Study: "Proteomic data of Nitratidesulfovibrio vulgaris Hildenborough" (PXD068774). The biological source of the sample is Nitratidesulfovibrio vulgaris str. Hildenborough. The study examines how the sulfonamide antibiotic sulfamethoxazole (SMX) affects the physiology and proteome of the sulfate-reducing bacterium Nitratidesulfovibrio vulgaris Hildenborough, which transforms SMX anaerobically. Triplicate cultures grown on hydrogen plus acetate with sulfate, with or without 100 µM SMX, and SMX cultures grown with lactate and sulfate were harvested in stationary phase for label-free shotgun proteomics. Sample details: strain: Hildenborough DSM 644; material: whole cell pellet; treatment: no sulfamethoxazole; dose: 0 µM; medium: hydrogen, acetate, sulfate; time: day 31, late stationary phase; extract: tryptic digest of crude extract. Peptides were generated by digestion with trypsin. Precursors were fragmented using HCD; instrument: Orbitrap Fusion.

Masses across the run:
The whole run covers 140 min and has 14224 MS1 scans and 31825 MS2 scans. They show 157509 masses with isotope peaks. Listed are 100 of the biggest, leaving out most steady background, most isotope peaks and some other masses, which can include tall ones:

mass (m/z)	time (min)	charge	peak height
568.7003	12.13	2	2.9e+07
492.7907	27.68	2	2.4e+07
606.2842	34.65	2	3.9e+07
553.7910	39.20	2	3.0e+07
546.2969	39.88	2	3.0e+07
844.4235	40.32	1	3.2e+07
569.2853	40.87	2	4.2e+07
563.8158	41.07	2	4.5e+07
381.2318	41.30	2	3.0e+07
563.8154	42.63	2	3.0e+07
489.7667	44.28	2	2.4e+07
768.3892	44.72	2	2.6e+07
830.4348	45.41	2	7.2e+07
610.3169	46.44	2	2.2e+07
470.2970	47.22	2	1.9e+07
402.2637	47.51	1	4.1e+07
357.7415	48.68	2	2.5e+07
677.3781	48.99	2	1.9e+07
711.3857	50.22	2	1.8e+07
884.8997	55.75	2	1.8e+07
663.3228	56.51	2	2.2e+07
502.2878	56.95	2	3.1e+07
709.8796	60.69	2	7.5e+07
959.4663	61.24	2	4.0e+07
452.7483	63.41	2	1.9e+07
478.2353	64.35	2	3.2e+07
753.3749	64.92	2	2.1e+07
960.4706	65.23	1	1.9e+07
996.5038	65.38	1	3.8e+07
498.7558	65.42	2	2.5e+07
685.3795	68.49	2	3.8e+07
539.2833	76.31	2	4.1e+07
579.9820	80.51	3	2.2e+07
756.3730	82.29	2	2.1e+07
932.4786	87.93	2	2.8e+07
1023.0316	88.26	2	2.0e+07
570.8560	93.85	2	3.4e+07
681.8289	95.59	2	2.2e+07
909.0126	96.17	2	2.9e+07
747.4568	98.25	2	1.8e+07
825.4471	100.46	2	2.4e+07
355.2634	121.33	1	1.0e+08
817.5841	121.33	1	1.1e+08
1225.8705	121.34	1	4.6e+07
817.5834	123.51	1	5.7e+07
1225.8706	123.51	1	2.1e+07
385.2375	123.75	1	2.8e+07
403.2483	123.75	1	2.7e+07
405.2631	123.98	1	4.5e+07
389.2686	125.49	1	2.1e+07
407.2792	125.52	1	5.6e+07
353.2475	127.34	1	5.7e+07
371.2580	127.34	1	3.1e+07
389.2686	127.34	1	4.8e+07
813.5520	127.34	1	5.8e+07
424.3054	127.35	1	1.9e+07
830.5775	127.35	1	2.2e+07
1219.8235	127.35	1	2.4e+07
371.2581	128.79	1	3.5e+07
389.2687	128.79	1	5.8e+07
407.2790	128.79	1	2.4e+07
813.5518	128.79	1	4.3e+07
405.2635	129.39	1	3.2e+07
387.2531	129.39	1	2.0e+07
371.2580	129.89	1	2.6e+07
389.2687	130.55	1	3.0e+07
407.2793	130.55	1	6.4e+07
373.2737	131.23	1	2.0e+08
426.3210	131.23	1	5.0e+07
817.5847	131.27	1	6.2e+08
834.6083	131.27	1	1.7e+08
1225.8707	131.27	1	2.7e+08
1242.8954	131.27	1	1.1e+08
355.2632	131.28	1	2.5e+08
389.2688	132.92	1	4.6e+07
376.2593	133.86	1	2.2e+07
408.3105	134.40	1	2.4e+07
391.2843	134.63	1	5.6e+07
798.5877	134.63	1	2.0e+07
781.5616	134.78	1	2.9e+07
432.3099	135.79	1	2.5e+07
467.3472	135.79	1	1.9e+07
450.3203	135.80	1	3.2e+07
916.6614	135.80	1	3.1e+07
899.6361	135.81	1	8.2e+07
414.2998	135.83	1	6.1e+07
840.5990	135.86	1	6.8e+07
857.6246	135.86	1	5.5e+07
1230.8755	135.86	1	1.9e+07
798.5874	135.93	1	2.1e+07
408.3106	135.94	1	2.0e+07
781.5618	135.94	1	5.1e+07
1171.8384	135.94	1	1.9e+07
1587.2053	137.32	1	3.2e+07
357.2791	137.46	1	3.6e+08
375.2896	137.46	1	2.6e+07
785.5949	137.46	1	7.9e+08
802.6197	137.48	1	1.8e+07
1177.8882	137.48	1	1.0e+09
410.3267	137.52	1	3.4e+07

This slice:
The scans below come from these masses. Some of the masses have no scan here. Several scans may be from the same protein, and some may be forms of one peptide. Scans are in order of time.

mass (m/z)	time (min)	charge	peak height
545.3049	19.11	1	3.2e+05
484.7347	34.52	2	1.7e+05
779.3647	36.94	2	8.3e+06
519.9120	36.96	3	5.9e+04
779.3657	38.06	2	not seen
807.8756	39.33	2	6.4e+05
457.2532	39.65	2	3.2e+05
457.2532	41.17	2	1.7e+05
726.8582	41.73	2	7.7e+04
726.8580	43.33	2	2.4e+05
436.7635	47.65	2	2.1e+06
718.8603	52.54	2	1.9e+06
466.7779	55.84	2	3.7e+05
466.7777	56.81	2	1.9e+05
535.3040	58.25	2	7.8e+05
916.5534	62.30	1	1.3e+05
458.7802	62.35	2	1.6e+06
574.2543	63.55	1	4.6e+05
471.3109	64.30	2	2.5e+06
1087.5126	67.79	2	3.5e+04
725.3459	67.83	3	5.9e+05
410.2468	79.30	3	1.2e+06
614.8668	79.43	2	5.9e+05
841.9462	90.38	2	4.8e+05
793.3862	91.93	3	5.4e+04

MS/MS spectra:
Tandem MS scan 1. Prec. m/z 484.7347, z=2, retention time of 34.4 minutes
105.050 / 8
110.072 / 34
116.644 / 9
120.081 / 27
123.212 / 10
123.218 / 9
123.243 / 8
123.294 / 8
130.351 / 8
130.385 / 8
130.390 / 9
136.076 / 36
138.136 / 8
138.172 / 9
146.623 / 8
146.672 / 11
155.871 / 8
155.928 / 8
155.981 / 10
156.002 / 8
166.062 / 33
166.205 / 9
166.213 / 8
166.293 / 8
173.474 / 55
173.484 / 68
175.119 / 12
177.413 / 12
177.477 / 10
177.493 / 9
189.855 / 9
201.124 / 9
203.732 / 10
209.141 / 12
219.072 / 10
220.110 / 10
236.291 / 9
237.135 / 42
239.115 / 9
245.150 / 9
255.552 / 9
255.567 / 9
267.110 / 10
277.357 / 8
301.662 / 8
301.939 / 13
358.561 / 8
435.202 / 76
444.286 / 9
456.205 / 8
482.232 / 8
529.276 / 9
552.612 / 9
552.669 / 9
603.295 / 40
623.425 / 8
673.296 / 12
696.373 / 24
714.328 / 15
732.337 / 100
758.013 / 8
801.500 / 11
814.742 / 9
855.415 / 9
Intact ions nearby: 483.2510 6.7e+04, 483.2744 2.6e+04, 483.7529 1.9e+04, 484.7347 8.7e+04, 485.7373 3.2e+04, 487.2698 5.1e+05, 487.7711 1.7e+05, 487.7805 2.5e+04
Proposed peptides:
  VHEMERPA [highly likely]
Protein: CBS domain protein/ACT domain protein (DVU_2774, Q727T0)
Matched peaks: y5 603.295; y6 732.337; y7++ 435.202; b2 237.135; y6-H2O 714.328; a2 209.141; imm H 110.072

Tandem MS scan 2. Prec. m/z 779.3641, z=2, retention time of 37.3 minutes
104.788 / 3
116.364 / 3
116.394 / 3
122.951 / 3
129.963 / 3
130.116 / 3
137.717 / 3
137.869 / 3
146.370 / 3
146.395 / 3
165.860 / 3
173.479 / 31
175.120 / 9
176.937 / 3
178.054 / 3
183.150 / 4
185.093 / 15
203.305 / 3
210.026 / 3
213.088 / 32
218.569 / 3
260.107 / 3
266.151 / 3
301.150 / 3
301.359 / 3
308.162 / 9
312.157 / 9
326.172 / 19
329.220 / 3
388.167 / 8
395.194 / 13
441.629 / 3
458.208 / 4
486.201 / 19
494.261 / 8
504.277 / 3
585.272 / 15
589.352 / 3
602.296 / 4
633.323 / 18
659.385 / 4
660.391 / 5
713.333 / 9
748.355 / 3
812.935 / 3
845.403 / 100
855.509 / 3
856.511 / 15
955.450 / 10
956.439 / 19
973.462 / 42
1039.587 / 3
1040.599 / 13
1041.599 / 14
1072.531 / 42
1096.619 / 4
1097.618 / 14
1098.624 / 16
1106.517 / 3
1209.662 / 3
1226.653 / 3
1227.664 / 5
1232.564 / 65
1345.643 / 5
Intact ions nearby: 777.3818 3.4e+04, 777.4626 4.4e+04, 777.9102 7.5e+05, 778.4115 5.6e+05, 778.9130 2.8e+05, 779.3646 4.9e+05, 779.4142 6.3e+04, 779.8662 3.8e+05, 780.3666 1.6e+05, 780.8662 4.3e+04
Proposed peptides:
  DPIC(cam)VQPDETVER [almost certain]
Protein: CBS domain protein/ACT domain protein (DVU_2774, Q727T0)
Matched peaks: y1 175.120; y4 504.277; y5 633.323; y6 748.355; y7 845.403; y8 973.462; y9 1072.531; y10 1232.564; y11 1345.643; b2 213.088; b3 326.172; b4 486.201; b5 585.272; b6 713.333; y8-H2O 955.450; y8-NH3 956.439; b3-H2O 308.162; a2 185.093; a4 458.208; int C(cam)V 260.107; int C(cam)VQ 388.167

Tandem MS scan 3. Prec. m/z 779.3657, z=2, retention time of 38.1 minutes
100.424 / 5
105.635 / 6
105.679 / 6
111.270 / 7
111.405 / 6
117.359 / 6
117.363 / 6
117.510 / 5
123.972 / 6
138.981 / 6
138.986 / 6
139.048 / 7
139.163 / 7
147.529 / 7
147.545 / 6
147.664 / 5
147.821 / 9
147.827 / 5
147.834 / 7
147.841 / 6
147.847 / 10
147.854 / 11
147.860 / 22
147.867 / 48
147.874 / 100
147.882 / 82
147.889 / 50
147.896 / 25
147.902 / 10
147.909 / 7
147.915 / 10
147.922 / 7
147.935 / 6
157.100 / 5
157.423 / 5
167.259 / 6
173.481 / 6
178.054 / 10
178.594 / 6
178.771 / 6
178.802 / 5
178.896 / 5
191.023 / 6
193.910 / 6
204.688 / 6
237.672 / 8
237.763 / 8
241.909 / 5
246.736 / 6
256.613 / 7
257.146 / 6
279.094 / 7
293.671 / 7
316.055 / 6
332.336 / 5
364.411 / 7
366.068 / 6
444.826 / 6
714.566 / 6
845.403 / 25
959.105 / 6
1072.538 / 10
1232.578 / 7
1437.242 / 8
Same precursor as scan 2. Recurring here: that scan's y7, y9 and y10.
Proposed peptides:
  DPIC(cam)VQPDETVER [highly likely]
Protein: CBS domain protein/ACT domain protein (DVU_2774, Q727T0)
Matched peaks: y7 845.403; y9 1072.538; y10 1232.578

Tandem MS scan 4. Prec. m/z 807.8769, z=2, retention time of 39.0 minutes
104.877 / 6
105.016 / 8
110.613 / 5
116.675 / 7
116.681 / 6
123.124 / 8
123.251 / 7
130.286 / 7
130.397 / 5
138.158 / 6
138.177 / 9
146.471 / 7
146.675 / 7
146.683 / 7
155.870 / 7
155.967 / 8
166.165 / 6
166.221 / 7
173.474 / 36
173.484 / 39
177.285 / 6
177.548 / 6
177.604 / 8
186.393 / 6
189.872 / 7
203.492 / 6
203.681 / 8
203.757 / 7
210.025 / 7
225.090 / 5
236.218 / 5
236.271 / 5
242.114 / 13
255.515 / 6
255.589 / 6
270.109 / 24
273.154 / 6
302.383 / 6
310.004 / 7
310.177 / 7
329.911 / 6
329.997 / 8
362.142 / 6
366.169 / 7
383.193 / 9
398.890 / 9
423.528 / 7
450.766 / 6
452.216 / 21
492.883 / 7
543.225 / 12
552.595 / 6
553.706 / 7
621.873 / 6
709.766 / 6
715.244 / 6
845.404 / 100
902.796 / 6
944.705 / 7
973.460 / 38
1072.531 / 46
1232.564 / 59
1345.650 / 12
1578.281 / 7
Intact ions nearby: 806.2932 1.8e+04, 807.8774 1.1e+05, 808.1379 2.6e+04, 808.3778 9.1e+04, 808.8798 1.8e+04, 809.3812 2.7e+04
Proposed peptides:
  (cam)-DPIC(cam)VQPDETVER [less likely]
  D(cam)PIC(cam)VQPDETVER [less likely]
Protein: CBS domain protein/ACT domain protein (DVU_2774, Q727T0), if the peptide is right
Matched peaks for the first candidate: y7 845.404; y8 973.460; y9 1072.531; y10 1232.564; y11 1345.650; b2 270.109; b3 383.193; b4 543.225; y6-NH3++ 366.169; a2 242.114

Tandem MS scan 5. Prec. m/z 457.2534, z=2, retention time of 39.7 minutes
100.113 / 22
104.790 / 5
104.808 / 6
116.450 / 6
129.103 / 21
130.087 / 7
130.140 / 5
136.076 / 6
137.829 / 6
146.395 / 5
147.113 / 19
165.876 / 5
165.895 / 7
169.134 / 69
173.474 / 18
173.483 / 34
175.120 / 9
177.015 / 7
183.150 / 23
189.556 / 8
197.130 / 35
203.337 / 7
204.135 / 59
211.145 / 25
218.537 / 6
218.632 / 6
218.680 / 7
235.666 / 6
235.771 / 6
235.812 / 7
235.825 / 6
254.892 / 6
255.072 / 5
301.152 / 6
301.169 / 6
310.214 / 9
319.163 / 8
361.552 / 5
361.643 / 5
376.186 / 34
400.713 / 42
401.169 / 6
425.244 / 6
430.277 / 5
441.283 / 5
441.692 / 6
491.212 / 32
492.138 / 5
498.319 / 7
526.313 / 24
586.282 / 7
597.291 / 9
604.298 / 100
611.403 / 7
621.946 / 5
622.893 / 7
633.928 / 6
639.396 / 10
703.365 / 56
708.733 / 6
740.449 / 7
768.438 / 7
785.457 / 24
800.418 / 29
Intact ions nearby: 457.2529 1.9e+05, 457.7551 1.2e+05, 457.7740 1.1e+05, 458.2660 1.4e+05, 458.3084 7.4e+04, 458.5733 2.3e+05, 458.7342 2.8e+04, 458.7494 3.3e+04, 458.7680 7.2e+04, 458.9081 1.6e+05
Proposed peptides:
  LPVLDGN(deam)GK [almost certain]
Protein: CBS domain protein/ACT domain protein (DVU_2774, Q727T0)
Matched peaks: y1 147.113; y2 204.135; y3 319.163; y4 376.186; y5 491.212; y6 604.298; y7 703.365; y8 800.418; y8++ 400.713; b2 211.145; b3 310.214; y1-H2O 129.103; y1-NH3 130.087; y3-H2O 301.152; y6-H2O 586.282; a2 183.150; int PV-CO 169.134; int PV 197.130; int LDGN(deam) 401.169; int PVLD 425.244; int PVLDGN(deam) 597.291

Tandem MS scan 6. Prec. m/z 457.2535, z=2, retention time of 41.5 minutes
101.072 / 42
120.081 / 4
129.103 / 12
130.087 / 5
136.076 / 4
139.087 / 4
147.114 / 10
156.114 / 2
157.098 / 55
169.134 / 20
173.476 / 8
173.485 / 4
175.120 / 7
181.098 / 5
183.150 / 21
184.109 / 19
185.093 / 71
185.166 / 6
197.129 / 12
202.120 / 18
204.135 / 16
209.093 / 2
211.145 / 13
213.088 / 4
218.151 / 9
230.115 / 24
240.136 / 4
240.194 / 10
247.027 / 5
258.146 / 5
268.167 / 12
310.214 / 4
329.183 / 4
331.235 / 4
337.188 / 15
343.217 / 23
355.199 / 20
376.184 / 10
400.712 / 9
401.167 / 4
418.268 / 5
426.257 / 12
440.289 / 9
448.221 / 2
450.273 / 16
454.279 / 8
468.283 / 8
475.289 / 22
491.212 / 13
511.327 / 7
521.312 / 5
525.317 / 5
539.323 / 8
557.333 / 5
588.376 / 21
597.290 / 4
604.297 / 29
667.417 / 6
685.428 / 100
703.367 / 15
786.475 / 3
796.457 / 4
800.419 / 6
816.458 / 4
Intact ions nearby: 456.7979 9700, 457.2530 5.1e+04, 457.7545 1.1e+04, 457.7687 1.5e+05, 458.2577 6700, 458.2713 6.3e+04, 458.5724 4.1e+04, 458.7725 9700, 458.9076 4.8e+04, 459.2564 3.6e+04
Same precursor as scan 5, but 2 min later. Shared peaks include scan 5's y1, y2, y4, y5, y6, y7, y8 and y8++.
Proposed peptides:
  LPVLDGN(deam)GK [almost certain]
Protein: CBS domain protein/ACT domain protein (DVU_2774, Q727T0)
Matched peaks: y1 147.114; y2 204.135; y4 376.184; y5 491.212; y6 604.297; y7 703.367; y8 800.419; y8++ 400.712; b2 211.145; b3 310.214; y1-H2O 129.103; y1-NH3 130.087; a2 183.150

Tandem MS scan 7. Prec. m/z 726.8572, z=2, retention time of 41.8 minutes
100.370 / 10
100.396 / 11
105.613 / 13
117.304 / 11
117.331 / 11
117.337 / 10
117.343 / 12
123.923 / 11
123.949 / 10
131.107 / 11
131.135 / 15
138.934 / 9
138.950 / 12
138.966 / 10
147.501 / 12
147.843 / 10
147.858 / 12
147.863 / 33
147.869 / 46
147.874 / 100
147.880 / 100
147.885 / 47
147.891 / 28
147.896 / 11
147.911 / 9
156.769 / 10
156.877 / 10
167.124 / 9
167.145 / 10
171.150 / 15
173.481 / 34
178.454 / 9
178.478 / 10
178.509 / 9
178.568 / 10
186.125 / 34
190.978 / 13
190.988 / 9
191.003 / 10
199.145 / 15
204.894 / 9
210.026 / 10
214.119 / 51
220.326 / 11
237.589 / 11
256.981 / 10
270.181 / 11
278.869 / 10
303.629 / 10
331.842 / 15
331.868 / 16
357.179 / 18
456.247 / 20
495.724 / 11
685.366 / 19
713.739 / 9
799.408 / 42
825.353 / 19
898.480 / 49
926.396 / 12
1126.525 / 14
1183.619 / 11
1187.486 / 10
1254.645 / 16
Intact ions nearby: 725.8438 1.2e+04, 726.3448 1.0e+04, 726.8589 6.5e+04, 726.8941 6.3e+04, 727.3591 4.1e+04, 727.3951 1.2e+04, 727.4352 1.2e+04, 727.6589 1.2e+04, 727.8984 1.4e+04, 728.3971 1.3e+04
Proposed peptides:
  NVITVTPDTSM(ox)MK [about even]
  NVITVTPDTSMM(ox)K [about even]
Protein: CBS domain protein/ACT domain protein (DVU_2774, Q727T0)
Matched peaks for the first candidate: y7 825.353; y8 926.396; y10 1126.525; b2 214.119; a2 186.125
Likely co-fragmented peptide: VVADAVVNPQDVAR [z=2] - b2 199.145; b3 270.181; b5 456.247; y6 685.366; y7 799.408; y8 898.480; y12 1254.645

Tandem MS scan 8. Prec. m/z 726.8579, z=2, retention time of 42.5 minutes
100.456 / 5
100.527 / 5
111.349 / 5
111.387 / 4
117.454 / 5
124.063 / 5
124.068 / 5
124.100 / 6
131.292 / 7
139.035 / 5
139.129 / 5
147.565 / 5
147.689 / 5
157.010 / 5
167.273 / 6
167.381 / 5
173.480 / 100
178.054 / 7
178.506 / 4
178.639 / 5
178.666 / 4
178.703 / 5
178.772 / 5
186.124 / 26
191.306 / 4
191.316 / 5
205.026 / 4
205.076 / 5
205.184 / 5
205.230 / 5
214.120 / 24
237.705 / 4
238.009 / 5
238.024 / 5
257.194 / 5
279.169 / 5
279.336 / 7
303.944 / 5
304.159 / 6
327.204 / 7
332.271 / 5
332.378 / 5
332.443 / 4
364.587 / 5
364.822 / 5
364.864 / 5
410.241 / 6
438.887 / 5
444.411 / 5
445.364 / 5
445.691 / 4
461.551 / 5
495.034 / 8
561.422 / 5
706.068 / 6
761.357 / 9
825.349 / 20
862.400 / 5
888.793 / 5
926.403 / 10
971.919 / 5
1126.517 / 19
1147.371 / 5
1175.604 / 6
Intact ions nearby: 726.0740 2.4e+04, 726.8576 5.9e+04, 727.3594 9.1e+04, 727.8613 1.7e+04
Proposed peptides:
  NVITVTPDTSMM(ox)K [about even]
  NVITVTPDTSM(ox)MK [about even]
Protein: CBS domain protein/ACT domain protein (DVU_2774, Q727T0)
Matched peaks for the first candidate: y7 825.349; y8 926.403; y10 1126.517; b2 214.120; b3 327.204; y7-CH4SO 761.357; y8-CH4SO 862.400; y11-CH4SO 1175.604; b4-H2O 410.241; a2 186.124

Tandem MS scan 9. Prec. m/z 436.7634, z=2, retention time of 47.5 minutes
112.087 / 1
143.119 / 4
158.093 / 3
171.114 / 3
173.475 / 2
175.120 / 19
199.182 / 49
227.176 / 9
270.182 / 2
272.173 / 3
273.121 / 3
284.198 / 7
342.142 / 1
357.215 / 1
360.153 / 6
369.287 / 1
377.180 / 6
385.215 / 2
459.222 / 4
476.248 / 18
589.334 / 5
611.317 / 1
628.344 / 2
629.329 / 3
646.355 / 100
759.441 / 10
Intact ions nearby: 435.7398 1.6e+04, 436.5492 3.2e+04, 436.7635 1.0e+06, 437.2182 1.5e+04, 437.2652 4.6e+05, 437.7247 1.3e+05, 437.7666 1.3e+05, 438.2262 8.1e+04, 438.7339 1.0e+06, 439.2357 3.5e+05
Proposed peptides:
  LIGIVSDR [almost certain]
Protein: CBS domain protein/ACT domain protein (DVU_2774, Q727T0)
Matched peaks: y1 175.120; y3 377.180; y4 476.248; y5 589.334; y6 646.355; y7 759.441; b2 227.176; b3 284.198; y1-NH3 158.093; y2-NH3 273.121; y3-NH3 360.153; y4-NH3 459.222; y6-H2O 628.344; y6-NH3 629.329; a2 199.182; int IG-CO 143.119; int IG 171.114; int GIV 270.182; int GIVS 357.215; imm R-NH3 112.087

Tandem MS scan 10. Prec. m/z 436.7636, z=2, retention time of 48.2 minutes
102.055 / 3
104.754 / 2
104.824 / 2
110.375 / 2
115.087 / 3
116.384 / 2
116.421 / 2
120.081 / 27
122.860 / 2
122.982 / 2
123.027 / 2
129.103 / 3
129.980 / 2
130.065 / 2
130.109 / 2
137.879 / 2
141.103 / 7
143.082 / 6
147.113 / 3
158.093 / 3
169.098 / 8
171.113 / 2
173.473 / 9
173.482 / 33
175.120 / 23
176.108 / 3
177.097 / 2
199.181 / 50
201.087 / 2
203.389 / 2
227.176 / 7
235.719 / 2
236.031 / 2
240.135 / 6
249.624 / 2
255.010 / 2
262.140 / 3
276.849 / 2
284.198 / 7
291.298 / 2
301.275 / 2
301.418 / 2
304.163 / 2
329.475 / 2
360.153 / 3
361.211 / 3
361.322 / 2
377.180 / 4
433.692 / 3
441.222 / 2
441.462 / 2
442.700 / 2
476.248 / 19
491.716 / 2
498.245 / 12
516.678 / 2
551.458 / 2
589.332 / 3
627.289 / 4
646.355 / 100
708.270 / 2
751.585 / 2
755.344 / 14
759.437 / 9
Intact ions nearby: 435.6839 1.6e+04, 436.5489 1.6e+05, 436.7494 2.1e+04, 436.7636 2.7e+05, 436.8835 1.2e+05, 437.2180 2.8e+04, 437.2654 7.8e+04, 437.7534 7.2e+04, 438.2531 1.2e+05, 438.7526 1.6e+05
The same precursor as scan 9. The peaks in common include scan 9's b2, b3, y1, y3, y4, y5, y6 and y7.
Proposed peptides:
  LIGIVSDR [almost certain]
Protein: CBS domain protein/ACT domain protein (DVU_2774, Q727T0)
Matched peaks: y1 175.120; y3 377.180; y4 476.248; y5 589.332; y6 646.355; y7 759.437; b2 227.176; b3 284.198; y1-NH3 158.093; y3-NH3 360.153; a2 199.181; int IG 171.113

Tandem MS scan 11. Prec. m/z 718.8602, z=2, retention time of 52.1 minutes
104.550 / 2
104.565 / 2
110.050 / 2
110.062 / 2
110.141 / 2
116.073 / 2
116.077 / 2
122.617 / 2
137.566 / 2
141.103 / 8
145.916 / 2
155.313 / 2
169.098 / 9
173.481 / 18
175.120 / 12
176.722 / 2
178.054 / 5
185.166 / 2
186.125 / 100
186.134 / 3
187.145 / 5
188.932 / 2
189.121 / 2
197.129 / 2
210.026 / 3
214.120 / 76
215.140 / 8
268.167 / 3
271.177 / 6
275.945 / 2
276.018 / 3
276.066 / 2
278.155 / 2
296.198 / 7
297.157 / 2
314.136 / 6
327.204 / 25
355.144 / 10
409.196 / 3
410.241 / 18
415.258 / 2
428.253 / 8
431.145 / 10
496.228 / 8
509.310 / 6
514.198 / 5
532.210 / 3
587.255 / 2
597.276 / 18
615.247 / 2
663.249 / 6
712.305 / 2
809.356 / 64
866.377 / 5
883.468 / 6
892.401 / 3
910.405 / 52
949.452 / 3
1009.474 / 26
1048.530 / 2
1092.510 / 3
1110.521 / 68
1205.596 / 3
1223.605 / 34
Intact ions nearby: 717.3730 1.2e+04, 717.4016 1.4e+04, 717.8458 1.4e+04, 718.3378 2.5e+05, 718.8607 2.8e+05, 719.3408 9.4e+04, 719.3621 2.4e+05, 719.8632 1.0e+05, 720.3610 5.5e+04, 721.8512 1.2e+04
Proposed peptides:
  NVITVTPDTSMMK [almost certain]
Protein: CBS domain protein/ACT domain protein (DVU_2774, Q727T0)
Matched peaks: y2 278.155; y3 409.196; y4 496.228; y5 597.276; y6 712.305; y7 809.356; y8 910.405; y9 1009.474; y10 1110.521; y11 1223.605; b2 214.120; b3 327.204; b4 428.253; y8-H2O 892.401; y10-H2O 1092.510; y11-H2O 1205.596; b4-H2O 410.241; b5-H2O 509.310; a2 186.125; int IT-CO 187.145; int IT-H2O 197.129; int IT 215.140; int TPD 314.136; int ITVT 415.258; int PDTSM 532.210; int PDTSMM 663.249

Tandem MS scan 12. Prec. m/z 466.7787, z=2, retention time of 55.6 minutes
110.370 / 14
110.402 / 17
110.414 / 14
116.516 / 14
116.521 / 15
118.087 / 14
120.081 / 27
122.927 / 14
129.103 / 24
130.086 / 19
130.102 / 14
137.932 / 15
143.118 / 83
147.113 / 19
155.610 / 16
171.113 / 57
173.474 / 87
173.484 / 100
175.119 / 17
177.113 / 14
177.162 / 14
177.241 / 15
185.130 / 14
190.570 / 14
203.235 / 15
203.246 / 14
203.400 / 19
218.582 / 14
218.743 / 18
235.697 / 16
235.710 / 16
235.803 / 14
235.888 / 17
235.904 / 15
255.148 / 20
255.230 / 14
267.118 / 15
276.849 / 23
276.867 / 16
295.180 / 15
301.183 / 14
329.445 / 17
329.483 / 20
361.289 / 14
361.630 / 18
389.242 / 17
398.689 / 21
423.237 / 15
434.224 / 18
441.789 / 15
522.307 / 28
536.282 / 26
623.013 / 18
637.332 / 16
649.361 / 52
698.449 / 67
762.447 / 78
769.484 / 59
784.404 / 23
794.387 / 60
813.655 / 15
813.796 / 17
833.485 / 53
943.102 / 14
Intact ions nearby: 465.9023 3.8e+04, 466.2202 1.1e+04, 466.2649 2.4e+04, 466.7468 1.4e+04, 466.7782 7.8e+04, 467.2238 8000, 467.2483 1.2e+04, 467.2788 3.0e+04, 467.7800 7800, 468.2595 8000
Proposed peptides:
  VALLM(ox)IEK [almost certain]
Protein: CBS domain protein/ACT domain protein (DVU_2774, Q727T0)
Matched peaks: y1 147.113; y3 389.242; y4 536.282; y5 649.361; y6 762.447; y7 833.485; b2 171.113; y1-H2O 129.103; y1-NH3 130.086; y6-CH4SO 698.449; y7-CH4SO 769.484; a2 143.118

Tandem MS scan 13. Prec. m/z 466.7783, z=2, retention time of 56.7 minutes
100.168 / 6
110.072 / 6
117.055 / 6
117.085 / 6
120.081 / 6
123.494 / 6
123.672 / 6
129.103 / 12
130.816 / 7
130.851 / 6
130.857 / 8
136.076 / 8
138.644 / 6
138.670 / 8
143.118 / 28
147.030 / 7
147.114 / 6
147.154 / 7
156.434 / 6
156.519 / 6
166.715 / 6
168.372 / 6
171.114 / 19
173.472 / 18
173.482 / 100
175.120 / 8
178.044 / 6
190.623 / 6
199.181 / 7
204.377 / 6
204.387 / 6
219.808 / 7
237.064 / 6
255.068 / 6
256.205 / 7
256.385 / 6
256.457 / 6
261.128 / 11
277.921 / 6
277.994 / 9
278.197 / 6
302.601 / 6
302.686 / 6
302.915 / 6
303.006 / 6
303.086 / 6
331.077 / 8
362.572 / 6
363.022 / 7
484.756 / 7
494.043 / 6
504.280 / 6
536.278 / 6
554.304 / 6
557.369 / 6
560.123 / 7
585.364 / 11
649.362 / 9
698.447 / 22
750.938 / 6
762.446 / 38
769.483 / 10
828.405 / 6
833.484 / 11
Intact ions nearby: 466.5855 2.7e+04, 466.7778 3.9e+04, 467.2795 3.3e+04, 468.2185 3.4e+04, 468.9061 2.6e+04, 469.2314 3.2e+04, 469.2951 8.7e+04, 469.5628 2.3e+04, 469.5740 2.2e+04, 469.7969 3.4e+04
The same precursor as scan 12. Recurring here: that scan's b2, y1, y4, y5, y6 and y7.
Proposed peptides:
  VALLM(ox)IEK [almost certain]
Protein: CBS domain protein/ACT domain protein (DVU_2774, Q727T0)
Matched peaks: y1 147.114; y4 536.278; y5 649.362; y6 762.446; y7 833.484; b2 171.114; y1-H2O 129.103; y5-CH4SO 585.364; y6-CH4SO 698.447; y7-CH4SO 769.483; a2 143.118; a3 256.205

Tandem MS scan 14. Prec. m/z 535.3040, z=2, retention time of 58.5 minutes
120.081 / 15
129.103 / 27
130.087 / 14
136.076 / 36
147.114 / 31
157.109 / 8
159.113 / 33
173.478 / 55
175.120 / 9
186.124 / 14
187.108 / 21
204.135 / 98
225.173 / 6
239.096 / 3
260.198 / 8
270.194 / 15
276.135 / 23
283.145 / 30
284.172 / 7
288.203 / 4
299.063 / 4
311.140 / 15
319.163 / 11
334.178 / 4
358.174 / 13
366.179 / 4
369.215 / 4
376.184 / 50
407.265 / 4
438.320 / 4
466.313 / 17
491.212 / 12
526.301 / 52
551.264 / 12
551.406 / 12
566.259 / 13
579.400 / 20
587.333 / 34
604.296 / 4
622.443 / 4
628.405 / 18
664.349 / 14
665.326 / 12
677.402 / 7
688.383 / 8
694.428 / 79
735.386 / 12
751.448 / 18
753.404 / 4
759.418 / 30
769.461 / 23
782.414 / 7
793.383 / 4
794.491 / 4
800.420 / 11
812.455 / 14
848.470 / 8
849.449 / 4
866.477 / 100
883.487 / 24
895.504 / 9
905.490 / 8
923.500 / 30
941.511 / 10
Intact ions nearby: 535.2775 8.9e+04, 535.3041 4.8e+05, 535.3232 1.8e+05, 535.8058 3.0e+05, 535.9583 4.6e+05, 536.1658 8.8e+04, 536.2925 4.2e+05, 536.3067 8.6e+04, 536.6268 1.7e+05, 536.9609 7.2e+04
Compared with scan 6, the neutral mass is about 156.10 Da heavier. Recurring here: that scan's y1, y2, y4, y5, y6 and y8. Shifted by that mass: scan 6's b3 to 466.313 (b4 here).
Proposed peptides:
  RLPVLDGN(deam)GK [almost certain]
Protein: CBS domain protein/ACT domain protein (DVU_2774, Q727T0)
Matched peaks: y1 147.114; y2 204.135; y3 319.163; y4 376.184; y5 491.212; y6 604.296; y8 800.420; b2 270.194; b4 466.313; b5 579.400; b6 694.428; b7 751.448; b8 866.477; b9 923.500; y1-H2O 129.103; y1-NH3 130.087; y2-H2O 186.124; y2-NH3 187.108; y4-H2O 358.174; y8-H2O 782.414; b6-NH3 677.402; b8-H2O 848.470; b8-NH3 849.449; b9-H2O 905.490; a4 438.320; a5 551.406; a9 895.504; precursor-H2O++ 526.301

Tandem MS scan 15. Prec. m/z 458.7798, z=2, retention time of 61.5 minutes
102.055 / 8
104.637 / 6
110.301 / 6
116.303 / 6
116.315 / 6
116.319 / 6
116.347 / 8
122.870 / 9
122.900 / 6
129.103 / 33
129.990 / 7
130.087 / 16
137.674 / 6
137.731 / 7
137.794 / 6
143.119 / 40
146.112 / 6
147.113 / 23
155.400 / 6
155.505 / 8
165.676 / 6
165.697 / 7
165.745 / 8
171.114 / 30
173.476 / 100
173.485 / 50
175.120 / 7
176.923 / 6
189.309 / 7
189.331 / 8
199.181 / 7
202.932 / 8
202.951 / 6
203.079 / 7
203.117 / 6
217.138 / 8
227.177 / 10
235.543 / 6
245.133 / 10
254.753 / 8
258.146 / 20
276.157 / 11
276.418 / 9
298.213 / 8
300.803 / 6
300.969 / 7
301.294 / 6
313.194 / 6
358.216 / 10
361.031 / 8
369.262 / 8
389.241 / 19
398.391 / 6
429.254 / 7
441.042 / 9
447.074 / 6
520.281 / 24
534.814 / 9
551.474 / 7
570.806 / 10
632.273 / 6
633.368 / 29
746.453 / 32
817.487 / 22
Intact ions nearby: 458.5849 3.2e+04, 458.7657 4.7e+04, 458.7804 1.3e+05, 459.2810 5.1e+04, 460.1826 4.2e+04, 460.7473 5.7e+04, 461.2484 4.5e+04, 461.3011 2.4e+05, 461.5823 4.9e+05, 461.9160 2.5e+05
Against scan 13, the neutral mass is about 16.00 Da lighter. The peaks in common include that scan's b2 and y1. Shifted by that mass: that scan's y4 to 520.281, y5 to 633.368, y6 to 746.453, y7 to 817.487.
Proposed peptides:
  VALLMIEK [almost certain]
Protein: CBS domain protein/ACT domain protein (DVU_2774, Q727T0)
Matched peaks: y1 147.113; y2 276.157; y3 389.241; y4 520.281; y5 633.368; y6 746.453; y7 817.487; b2 171.114; y1-H2O 129.103; y1-NH3 130.087; y2-H2O 258.146; a2 143.119; int ALL 298.213; int LLM 358.216; int ALLM 429.254; imm E 102.055

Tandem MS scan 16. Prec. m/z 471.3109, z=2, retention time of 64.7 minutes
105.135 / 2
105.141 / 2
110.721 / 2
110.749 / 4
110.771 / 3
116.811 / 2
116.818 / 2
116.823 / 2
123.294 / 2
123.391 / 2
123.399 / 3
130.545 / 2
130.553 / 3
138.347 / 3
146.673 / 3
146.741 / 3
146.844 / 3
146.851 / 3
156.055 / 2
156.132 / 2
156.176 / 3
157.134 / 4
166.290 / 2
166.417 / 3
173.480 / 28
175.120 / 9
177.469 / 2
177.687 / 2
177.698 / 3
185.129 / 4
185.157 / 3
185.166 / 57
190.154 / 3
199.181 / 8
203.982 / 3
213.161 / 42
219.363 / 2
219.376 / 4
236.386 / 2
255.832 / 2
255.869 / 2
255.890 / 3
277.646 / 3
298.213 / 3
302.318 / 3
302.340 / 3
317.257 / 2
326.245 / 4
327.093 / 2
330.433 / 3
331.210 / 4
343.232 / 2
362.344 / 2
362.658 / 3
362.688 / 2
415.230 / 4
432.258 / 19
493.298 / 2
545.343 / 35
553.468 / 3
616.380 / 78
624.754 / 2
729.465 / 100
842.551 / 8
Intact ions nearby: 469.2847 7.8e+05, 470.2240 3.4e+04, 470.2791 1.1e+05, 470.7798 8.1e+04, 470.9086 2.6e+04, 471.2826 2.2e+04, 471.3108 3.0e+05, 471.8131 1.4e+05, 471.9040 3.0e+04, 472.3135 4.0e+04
Proposed peptides:
  VLIAITGVR [almost certain]
Protein: CBS domain protein/ACT domain protein (DVU_2774, Q727T0)
Matched peaks: y1 175.120; y3 331.210; y4 432.258; y5 545.343; y6 616.380; y7 729.465; y8 842.551; b2 213.161; b3 326.245; y4-NH3 415.230; a2 185.166; int IA-CO 157.134; int IA 185.129; int LIA 298.213

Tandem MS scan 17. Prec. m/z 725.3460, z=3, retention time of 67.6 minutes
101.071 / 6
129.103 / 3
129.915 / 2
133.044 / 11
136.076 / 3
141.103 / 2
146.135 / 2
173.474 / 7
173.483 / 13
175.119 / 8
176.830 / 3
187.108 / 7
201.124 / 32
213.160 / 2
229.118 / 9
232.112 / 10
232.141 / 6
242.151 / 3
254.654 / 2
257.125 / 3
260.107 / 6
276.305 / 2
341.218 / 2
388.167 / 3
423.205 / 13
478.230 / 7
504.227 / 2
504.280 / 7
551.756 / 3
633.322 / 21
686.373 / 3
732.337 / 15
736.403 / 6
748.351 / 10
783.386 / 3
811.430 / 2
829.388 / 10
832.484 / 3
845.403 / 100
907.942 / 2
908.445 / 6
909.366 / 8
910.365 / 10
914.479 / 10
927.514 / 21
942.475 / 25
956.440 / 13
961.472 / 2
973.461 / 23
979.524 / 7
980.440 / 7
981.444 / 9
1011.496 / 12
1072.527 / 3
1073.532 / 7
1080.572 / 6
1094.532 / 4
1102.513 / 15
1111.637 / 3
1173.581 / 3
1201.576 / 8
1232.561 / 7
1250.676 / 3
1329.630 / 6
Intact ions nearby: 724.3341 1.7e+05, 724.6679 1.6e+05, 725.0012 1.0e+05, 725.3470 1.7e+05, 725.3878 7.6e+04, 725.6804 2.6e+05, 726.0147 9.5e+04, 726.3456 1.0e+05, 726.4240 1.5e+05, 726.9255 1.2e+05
Relative to scan 3, the neutral mass is about 616.30 Da heavier. Recurring here: scan 3's y7, y9 and y10.
Proposed peptides:
  DIMTRDPIC(cam)VQPDETVER [almost certain]
Protein: CBS domain protein/ACT domain protein (DVU_2774, Q727T0)
Matched peaks: y1 175.119; y4 504.280; y5 633.322; y6 748.351; y7 845.403; y7++ 423.205; y8 973.461; y9 1072.527; y10 1232.561; y15++ 907.942; b2 229.118; b6 732.337; b7 829.388; b8 942.475; b9 1102.513; b9++ 551.756; b10 1201.576; b11 1329.630; y8-NH3 956.440; y8-H2O++ 478.230; a2 201.124; a8 914.479; a10 1173.581; int C(cam)V-CO 232.112; int C(cam)V 260.107; int C(cam)VQ 388.167; int MTRD 504.227; imm Q 101.071; imm C(cam) 133.044

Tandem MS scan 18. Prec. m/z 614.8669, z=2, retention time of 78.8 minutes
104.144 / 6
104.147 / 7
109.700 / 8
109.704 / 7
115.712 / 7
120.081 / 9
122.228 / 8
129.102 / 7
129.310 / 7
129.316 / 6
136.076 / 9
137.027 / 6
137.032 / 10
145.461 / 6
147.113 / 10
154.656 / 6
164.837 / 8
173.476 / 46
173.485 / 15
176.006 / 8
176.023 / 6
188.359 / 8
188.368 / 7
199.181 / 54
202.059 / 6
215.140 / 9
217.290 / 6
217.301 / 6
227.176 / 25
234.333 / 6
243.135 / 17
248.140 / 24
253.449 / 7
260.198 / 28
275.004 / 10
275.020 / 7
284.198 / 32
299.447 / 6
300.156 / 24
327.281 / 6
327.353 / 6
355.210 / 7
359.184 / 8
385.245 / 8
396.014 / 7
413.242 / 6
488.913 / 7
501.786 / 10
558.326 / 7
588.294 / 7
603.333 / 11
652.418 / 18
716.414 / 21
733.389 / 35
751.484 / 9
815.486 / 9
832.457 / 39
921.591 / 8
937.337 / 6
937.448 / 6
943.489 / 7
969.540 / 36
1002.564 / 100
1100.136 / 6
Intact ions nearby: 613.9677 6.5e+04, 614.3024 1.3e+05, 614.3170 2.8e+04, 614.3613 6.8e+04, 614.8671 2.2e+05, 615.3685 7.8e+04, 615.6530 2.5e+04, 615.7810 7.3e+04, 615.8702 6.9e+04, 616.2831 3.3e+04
Relative to scan 10, the neutral mass is about 356.21 Da heavier. Shared peaks include scan 10's b2 and b3. Moved by the same mass: that scan's y3 to 733.389 (y6 here), y4 to 832.457 (y7 here), y6 to 1002.564 (y9 here).
Proposed peptides:
  LIGIVSDRDIK [almost certain]
Protein: CBS domain protein/ACT domain protein (DVU_2774, Q727T0)
Matched peaks: y1 147.113; y2 260.198; y6 733.389; y7 832.457; y9 1002.564; y9++ 501.786; y10++ 558.326; b2 227.176; b3 284.198; b9 969.540; y1-H2O 129.102; a2 199.181
Likely co-fragmented peptide: LEGLVLAIPM(ox)R [z=2] - b2 243.135; b3 300.156; b4 413.242; y5 603.333; y6 716.414; y7 815.486

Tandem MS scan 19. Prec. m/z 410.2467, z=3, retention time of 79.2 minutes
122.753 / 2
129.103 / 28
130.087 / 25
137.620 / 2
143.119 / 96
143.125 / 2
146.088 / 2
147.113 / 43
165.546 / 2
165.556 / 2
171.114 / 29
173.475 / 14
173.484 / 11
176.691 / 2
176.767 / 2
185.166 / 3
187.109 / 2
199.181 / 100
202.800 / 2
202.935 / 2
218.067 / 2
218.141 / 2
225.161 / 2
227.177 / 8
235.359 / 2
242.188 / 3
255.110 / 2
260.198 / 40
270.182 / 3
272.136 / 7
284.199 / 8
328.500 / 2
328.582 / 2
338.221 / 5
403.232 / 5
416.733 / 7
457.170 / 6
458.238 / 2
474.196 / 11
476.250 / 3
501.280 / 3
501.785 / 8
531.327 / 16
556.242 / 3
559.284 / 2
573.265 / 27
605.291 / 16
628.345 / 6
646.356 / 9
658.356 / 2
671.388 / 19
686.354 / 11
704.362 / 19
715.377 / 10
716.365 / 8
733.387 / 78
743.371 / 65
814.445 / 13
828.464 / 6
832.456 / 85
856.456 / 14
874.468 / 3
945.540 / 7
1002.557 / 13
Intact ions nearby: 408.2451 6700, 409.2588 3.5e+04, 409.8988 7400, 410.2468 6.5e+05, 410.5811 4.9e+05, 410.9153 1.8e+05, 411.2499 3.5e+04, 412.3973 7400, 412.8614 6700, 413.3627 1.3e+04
The same neutral mass as scan 18, at another charge and at about the same time. Recurring here: that scan's b2, b3, y1, y2, y6, y7, y9 and y9++.
Proposed peptides:
  LIGIVSDRDIK [almost certain]
Protein: CBS domain protein/ACT domain protein (DVU_2774, Q727T0)
Matched peaks: y1 147.113; y2 260.198; y4 531.327; y5 646.356; y6 733.387; y7 832.456; y7++ 416.733; y8 945.540; y9 1002.557; y9++ 501.785; b2 227.177; b3 284.199; y1-H2O 129.103; y1-NH3 130.087; y2-H2O 242.188; y5-H2O 628.345; y6-H2O 715.377; y6-NH3 716.365; y7-H2O 814.445; a2 199.181; int IG-CO 143.119; int IG 171.114; int VS 187.109; int GIV 270.182; int DR 272.136; int VSDR 458.238; int SDRD 474.196

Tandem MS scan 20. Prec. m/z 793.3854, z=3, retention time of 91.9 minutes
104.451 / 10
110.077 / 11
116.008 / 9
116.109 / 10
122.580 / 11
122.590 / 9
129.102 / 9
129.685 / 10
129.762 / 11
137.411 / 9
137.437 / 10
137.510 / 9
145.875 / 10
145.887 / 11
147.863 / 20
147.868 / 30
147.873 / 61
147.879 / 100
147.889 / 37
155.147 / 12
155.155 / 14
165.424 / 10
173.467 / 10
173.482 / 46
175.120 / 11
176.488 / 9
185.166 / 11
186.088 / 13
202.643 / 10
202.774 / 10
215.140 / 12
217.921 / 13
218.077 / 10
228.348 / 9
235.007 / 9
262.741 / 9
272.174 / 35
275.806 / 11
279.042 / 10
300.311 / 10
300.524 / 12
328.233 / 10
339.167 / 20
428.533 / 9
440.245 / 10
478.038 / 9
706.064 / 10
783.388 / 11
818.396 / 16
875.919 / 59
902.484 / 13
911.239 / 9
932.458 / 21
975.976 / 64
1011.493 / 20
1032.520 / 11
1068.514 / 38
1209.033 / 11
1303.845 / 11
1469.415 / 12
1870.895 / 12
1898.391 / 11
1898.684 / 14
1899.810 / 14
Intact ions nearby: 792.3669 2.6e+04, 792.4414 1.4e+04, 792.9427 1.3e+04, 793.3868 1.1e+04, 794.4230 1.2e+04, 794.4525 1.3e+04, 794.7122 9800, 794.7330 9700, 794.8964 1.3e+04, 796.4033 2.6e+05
Proposed peptides:
  ELNASIDAILTSDQTGSDDTRR [highly likely]
Protein: CBS domain protein/ACT domain protein (DVU_2774, Q727T0)
Matched peaks: y1 175.120; y15++ 818.396; y16++ 875.919; y17++ 932.458; y18++ 975.976; y19++ 1011.493; y20++ 1068.514; b3-H2O 339.167; a2 215.140

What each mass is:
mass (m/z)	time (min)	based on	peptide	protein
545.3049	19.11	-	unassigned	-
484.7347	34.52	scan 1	VHEMERPA	CBS domain protein/ACT domain protein (Q727T0)
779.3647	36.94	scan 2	DPIC(cam)VQPDETVER	CBS domain protein/ACT domain protein (Q727T0)
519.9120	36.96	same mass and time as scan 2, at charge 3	DPIC(cam)VQPDETVER	CBS domain protein/ACT domain protein (Q727T0)
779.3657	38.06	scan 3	DPIC(cam)VQPDETVER	CBS domain protein/ACT domain protein (Q727T0)
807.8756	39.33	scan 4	(cam)-DPIC(cam)VQPDETVER (only a guess)	CBS domain protein/ACT domain protein (Q727T0), if the peptide is right
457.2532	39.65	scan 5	LPVLDGN(deam)GK	CBS domain protein/ACT domain protein (Q727T0)
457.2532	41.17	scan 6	LPVLDGN(deam)GK	CBS domain protein/ACT domain protein (Q727T0)
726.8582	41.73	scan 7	NVITVTPDTSM(ox)MK (site uncertain)	CBS domain protein/ACT domain protein (Q727T0)
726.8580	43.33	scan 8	NVITVTPDTSMM(ox)K (site uncertain)	CBS domain protein/ACT domain protein (Q727T0)
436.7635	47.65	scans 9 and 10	LIGIVSDR	CBS domain protein/ACT domain protein (Q727T0)
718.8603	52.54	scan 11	NVITVTPDTSMMK	CBS domain protein/ACT domain protein (Q727T0)
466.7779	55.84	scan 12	VALLM(ox)IEK	CBS domain protein/ACT domain protein (Q727T0)
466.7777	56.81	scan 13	VALLM(ox)IEK	CBS domain protein/ACT domain protein (Q727T0)
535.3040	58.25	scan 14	RLPVLDGN(deam)GK	CBS domain protein/ACT domain protein (Q727T0)
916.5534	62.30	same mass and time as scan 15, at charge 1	VALLMIEK	CBS domain protein/ACT domain protein (Q727T0)
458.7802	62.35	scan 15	VALLMIEK	CBS domain protein/ACT domain protein (Q727T0)
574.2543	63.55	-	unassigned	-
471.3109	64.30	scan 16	VLIAITGVR	CBS domain protein/ACT domain protein (Q727T0)
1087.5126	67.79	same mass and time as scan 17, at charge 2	DIMTRDPIC(cam)VQPDETVER	CBS domain protein/ACT domain protein (Q727T0)
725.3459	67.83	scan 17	DIMTRDPIC(cam)VQPDETVER	CBS domain protein/ACT domain protein (Q727T0)
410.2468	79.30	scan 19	LIGIVSDRDIK	CBS domain protein/ACT domain protein (Q727T0)
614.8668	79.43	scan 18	LIGIVSDRDIK	CBS domain protein/ACT domain protein (Q727T0)
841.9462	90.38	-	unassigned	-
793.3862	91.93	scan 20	ELNASIDAILTSDQTGSDDTRR	CBS domain protein/ACT domain protein (Q727T0)

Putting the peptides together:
- Scans 1, 2, 3, 5, 6, 7, 8, 9, 10, 11, 12, 13, 14, 15, 16, 17, 18, 19 and 20: 11 peptides of CBS domain protein/ACT domain protein (DVU_2774, Q727T0). These scans cover residues 10-22, 34-54, 80-105, 131-139, 165-186 and 220-227 of its 227 residues. Scan 4 may belong here too.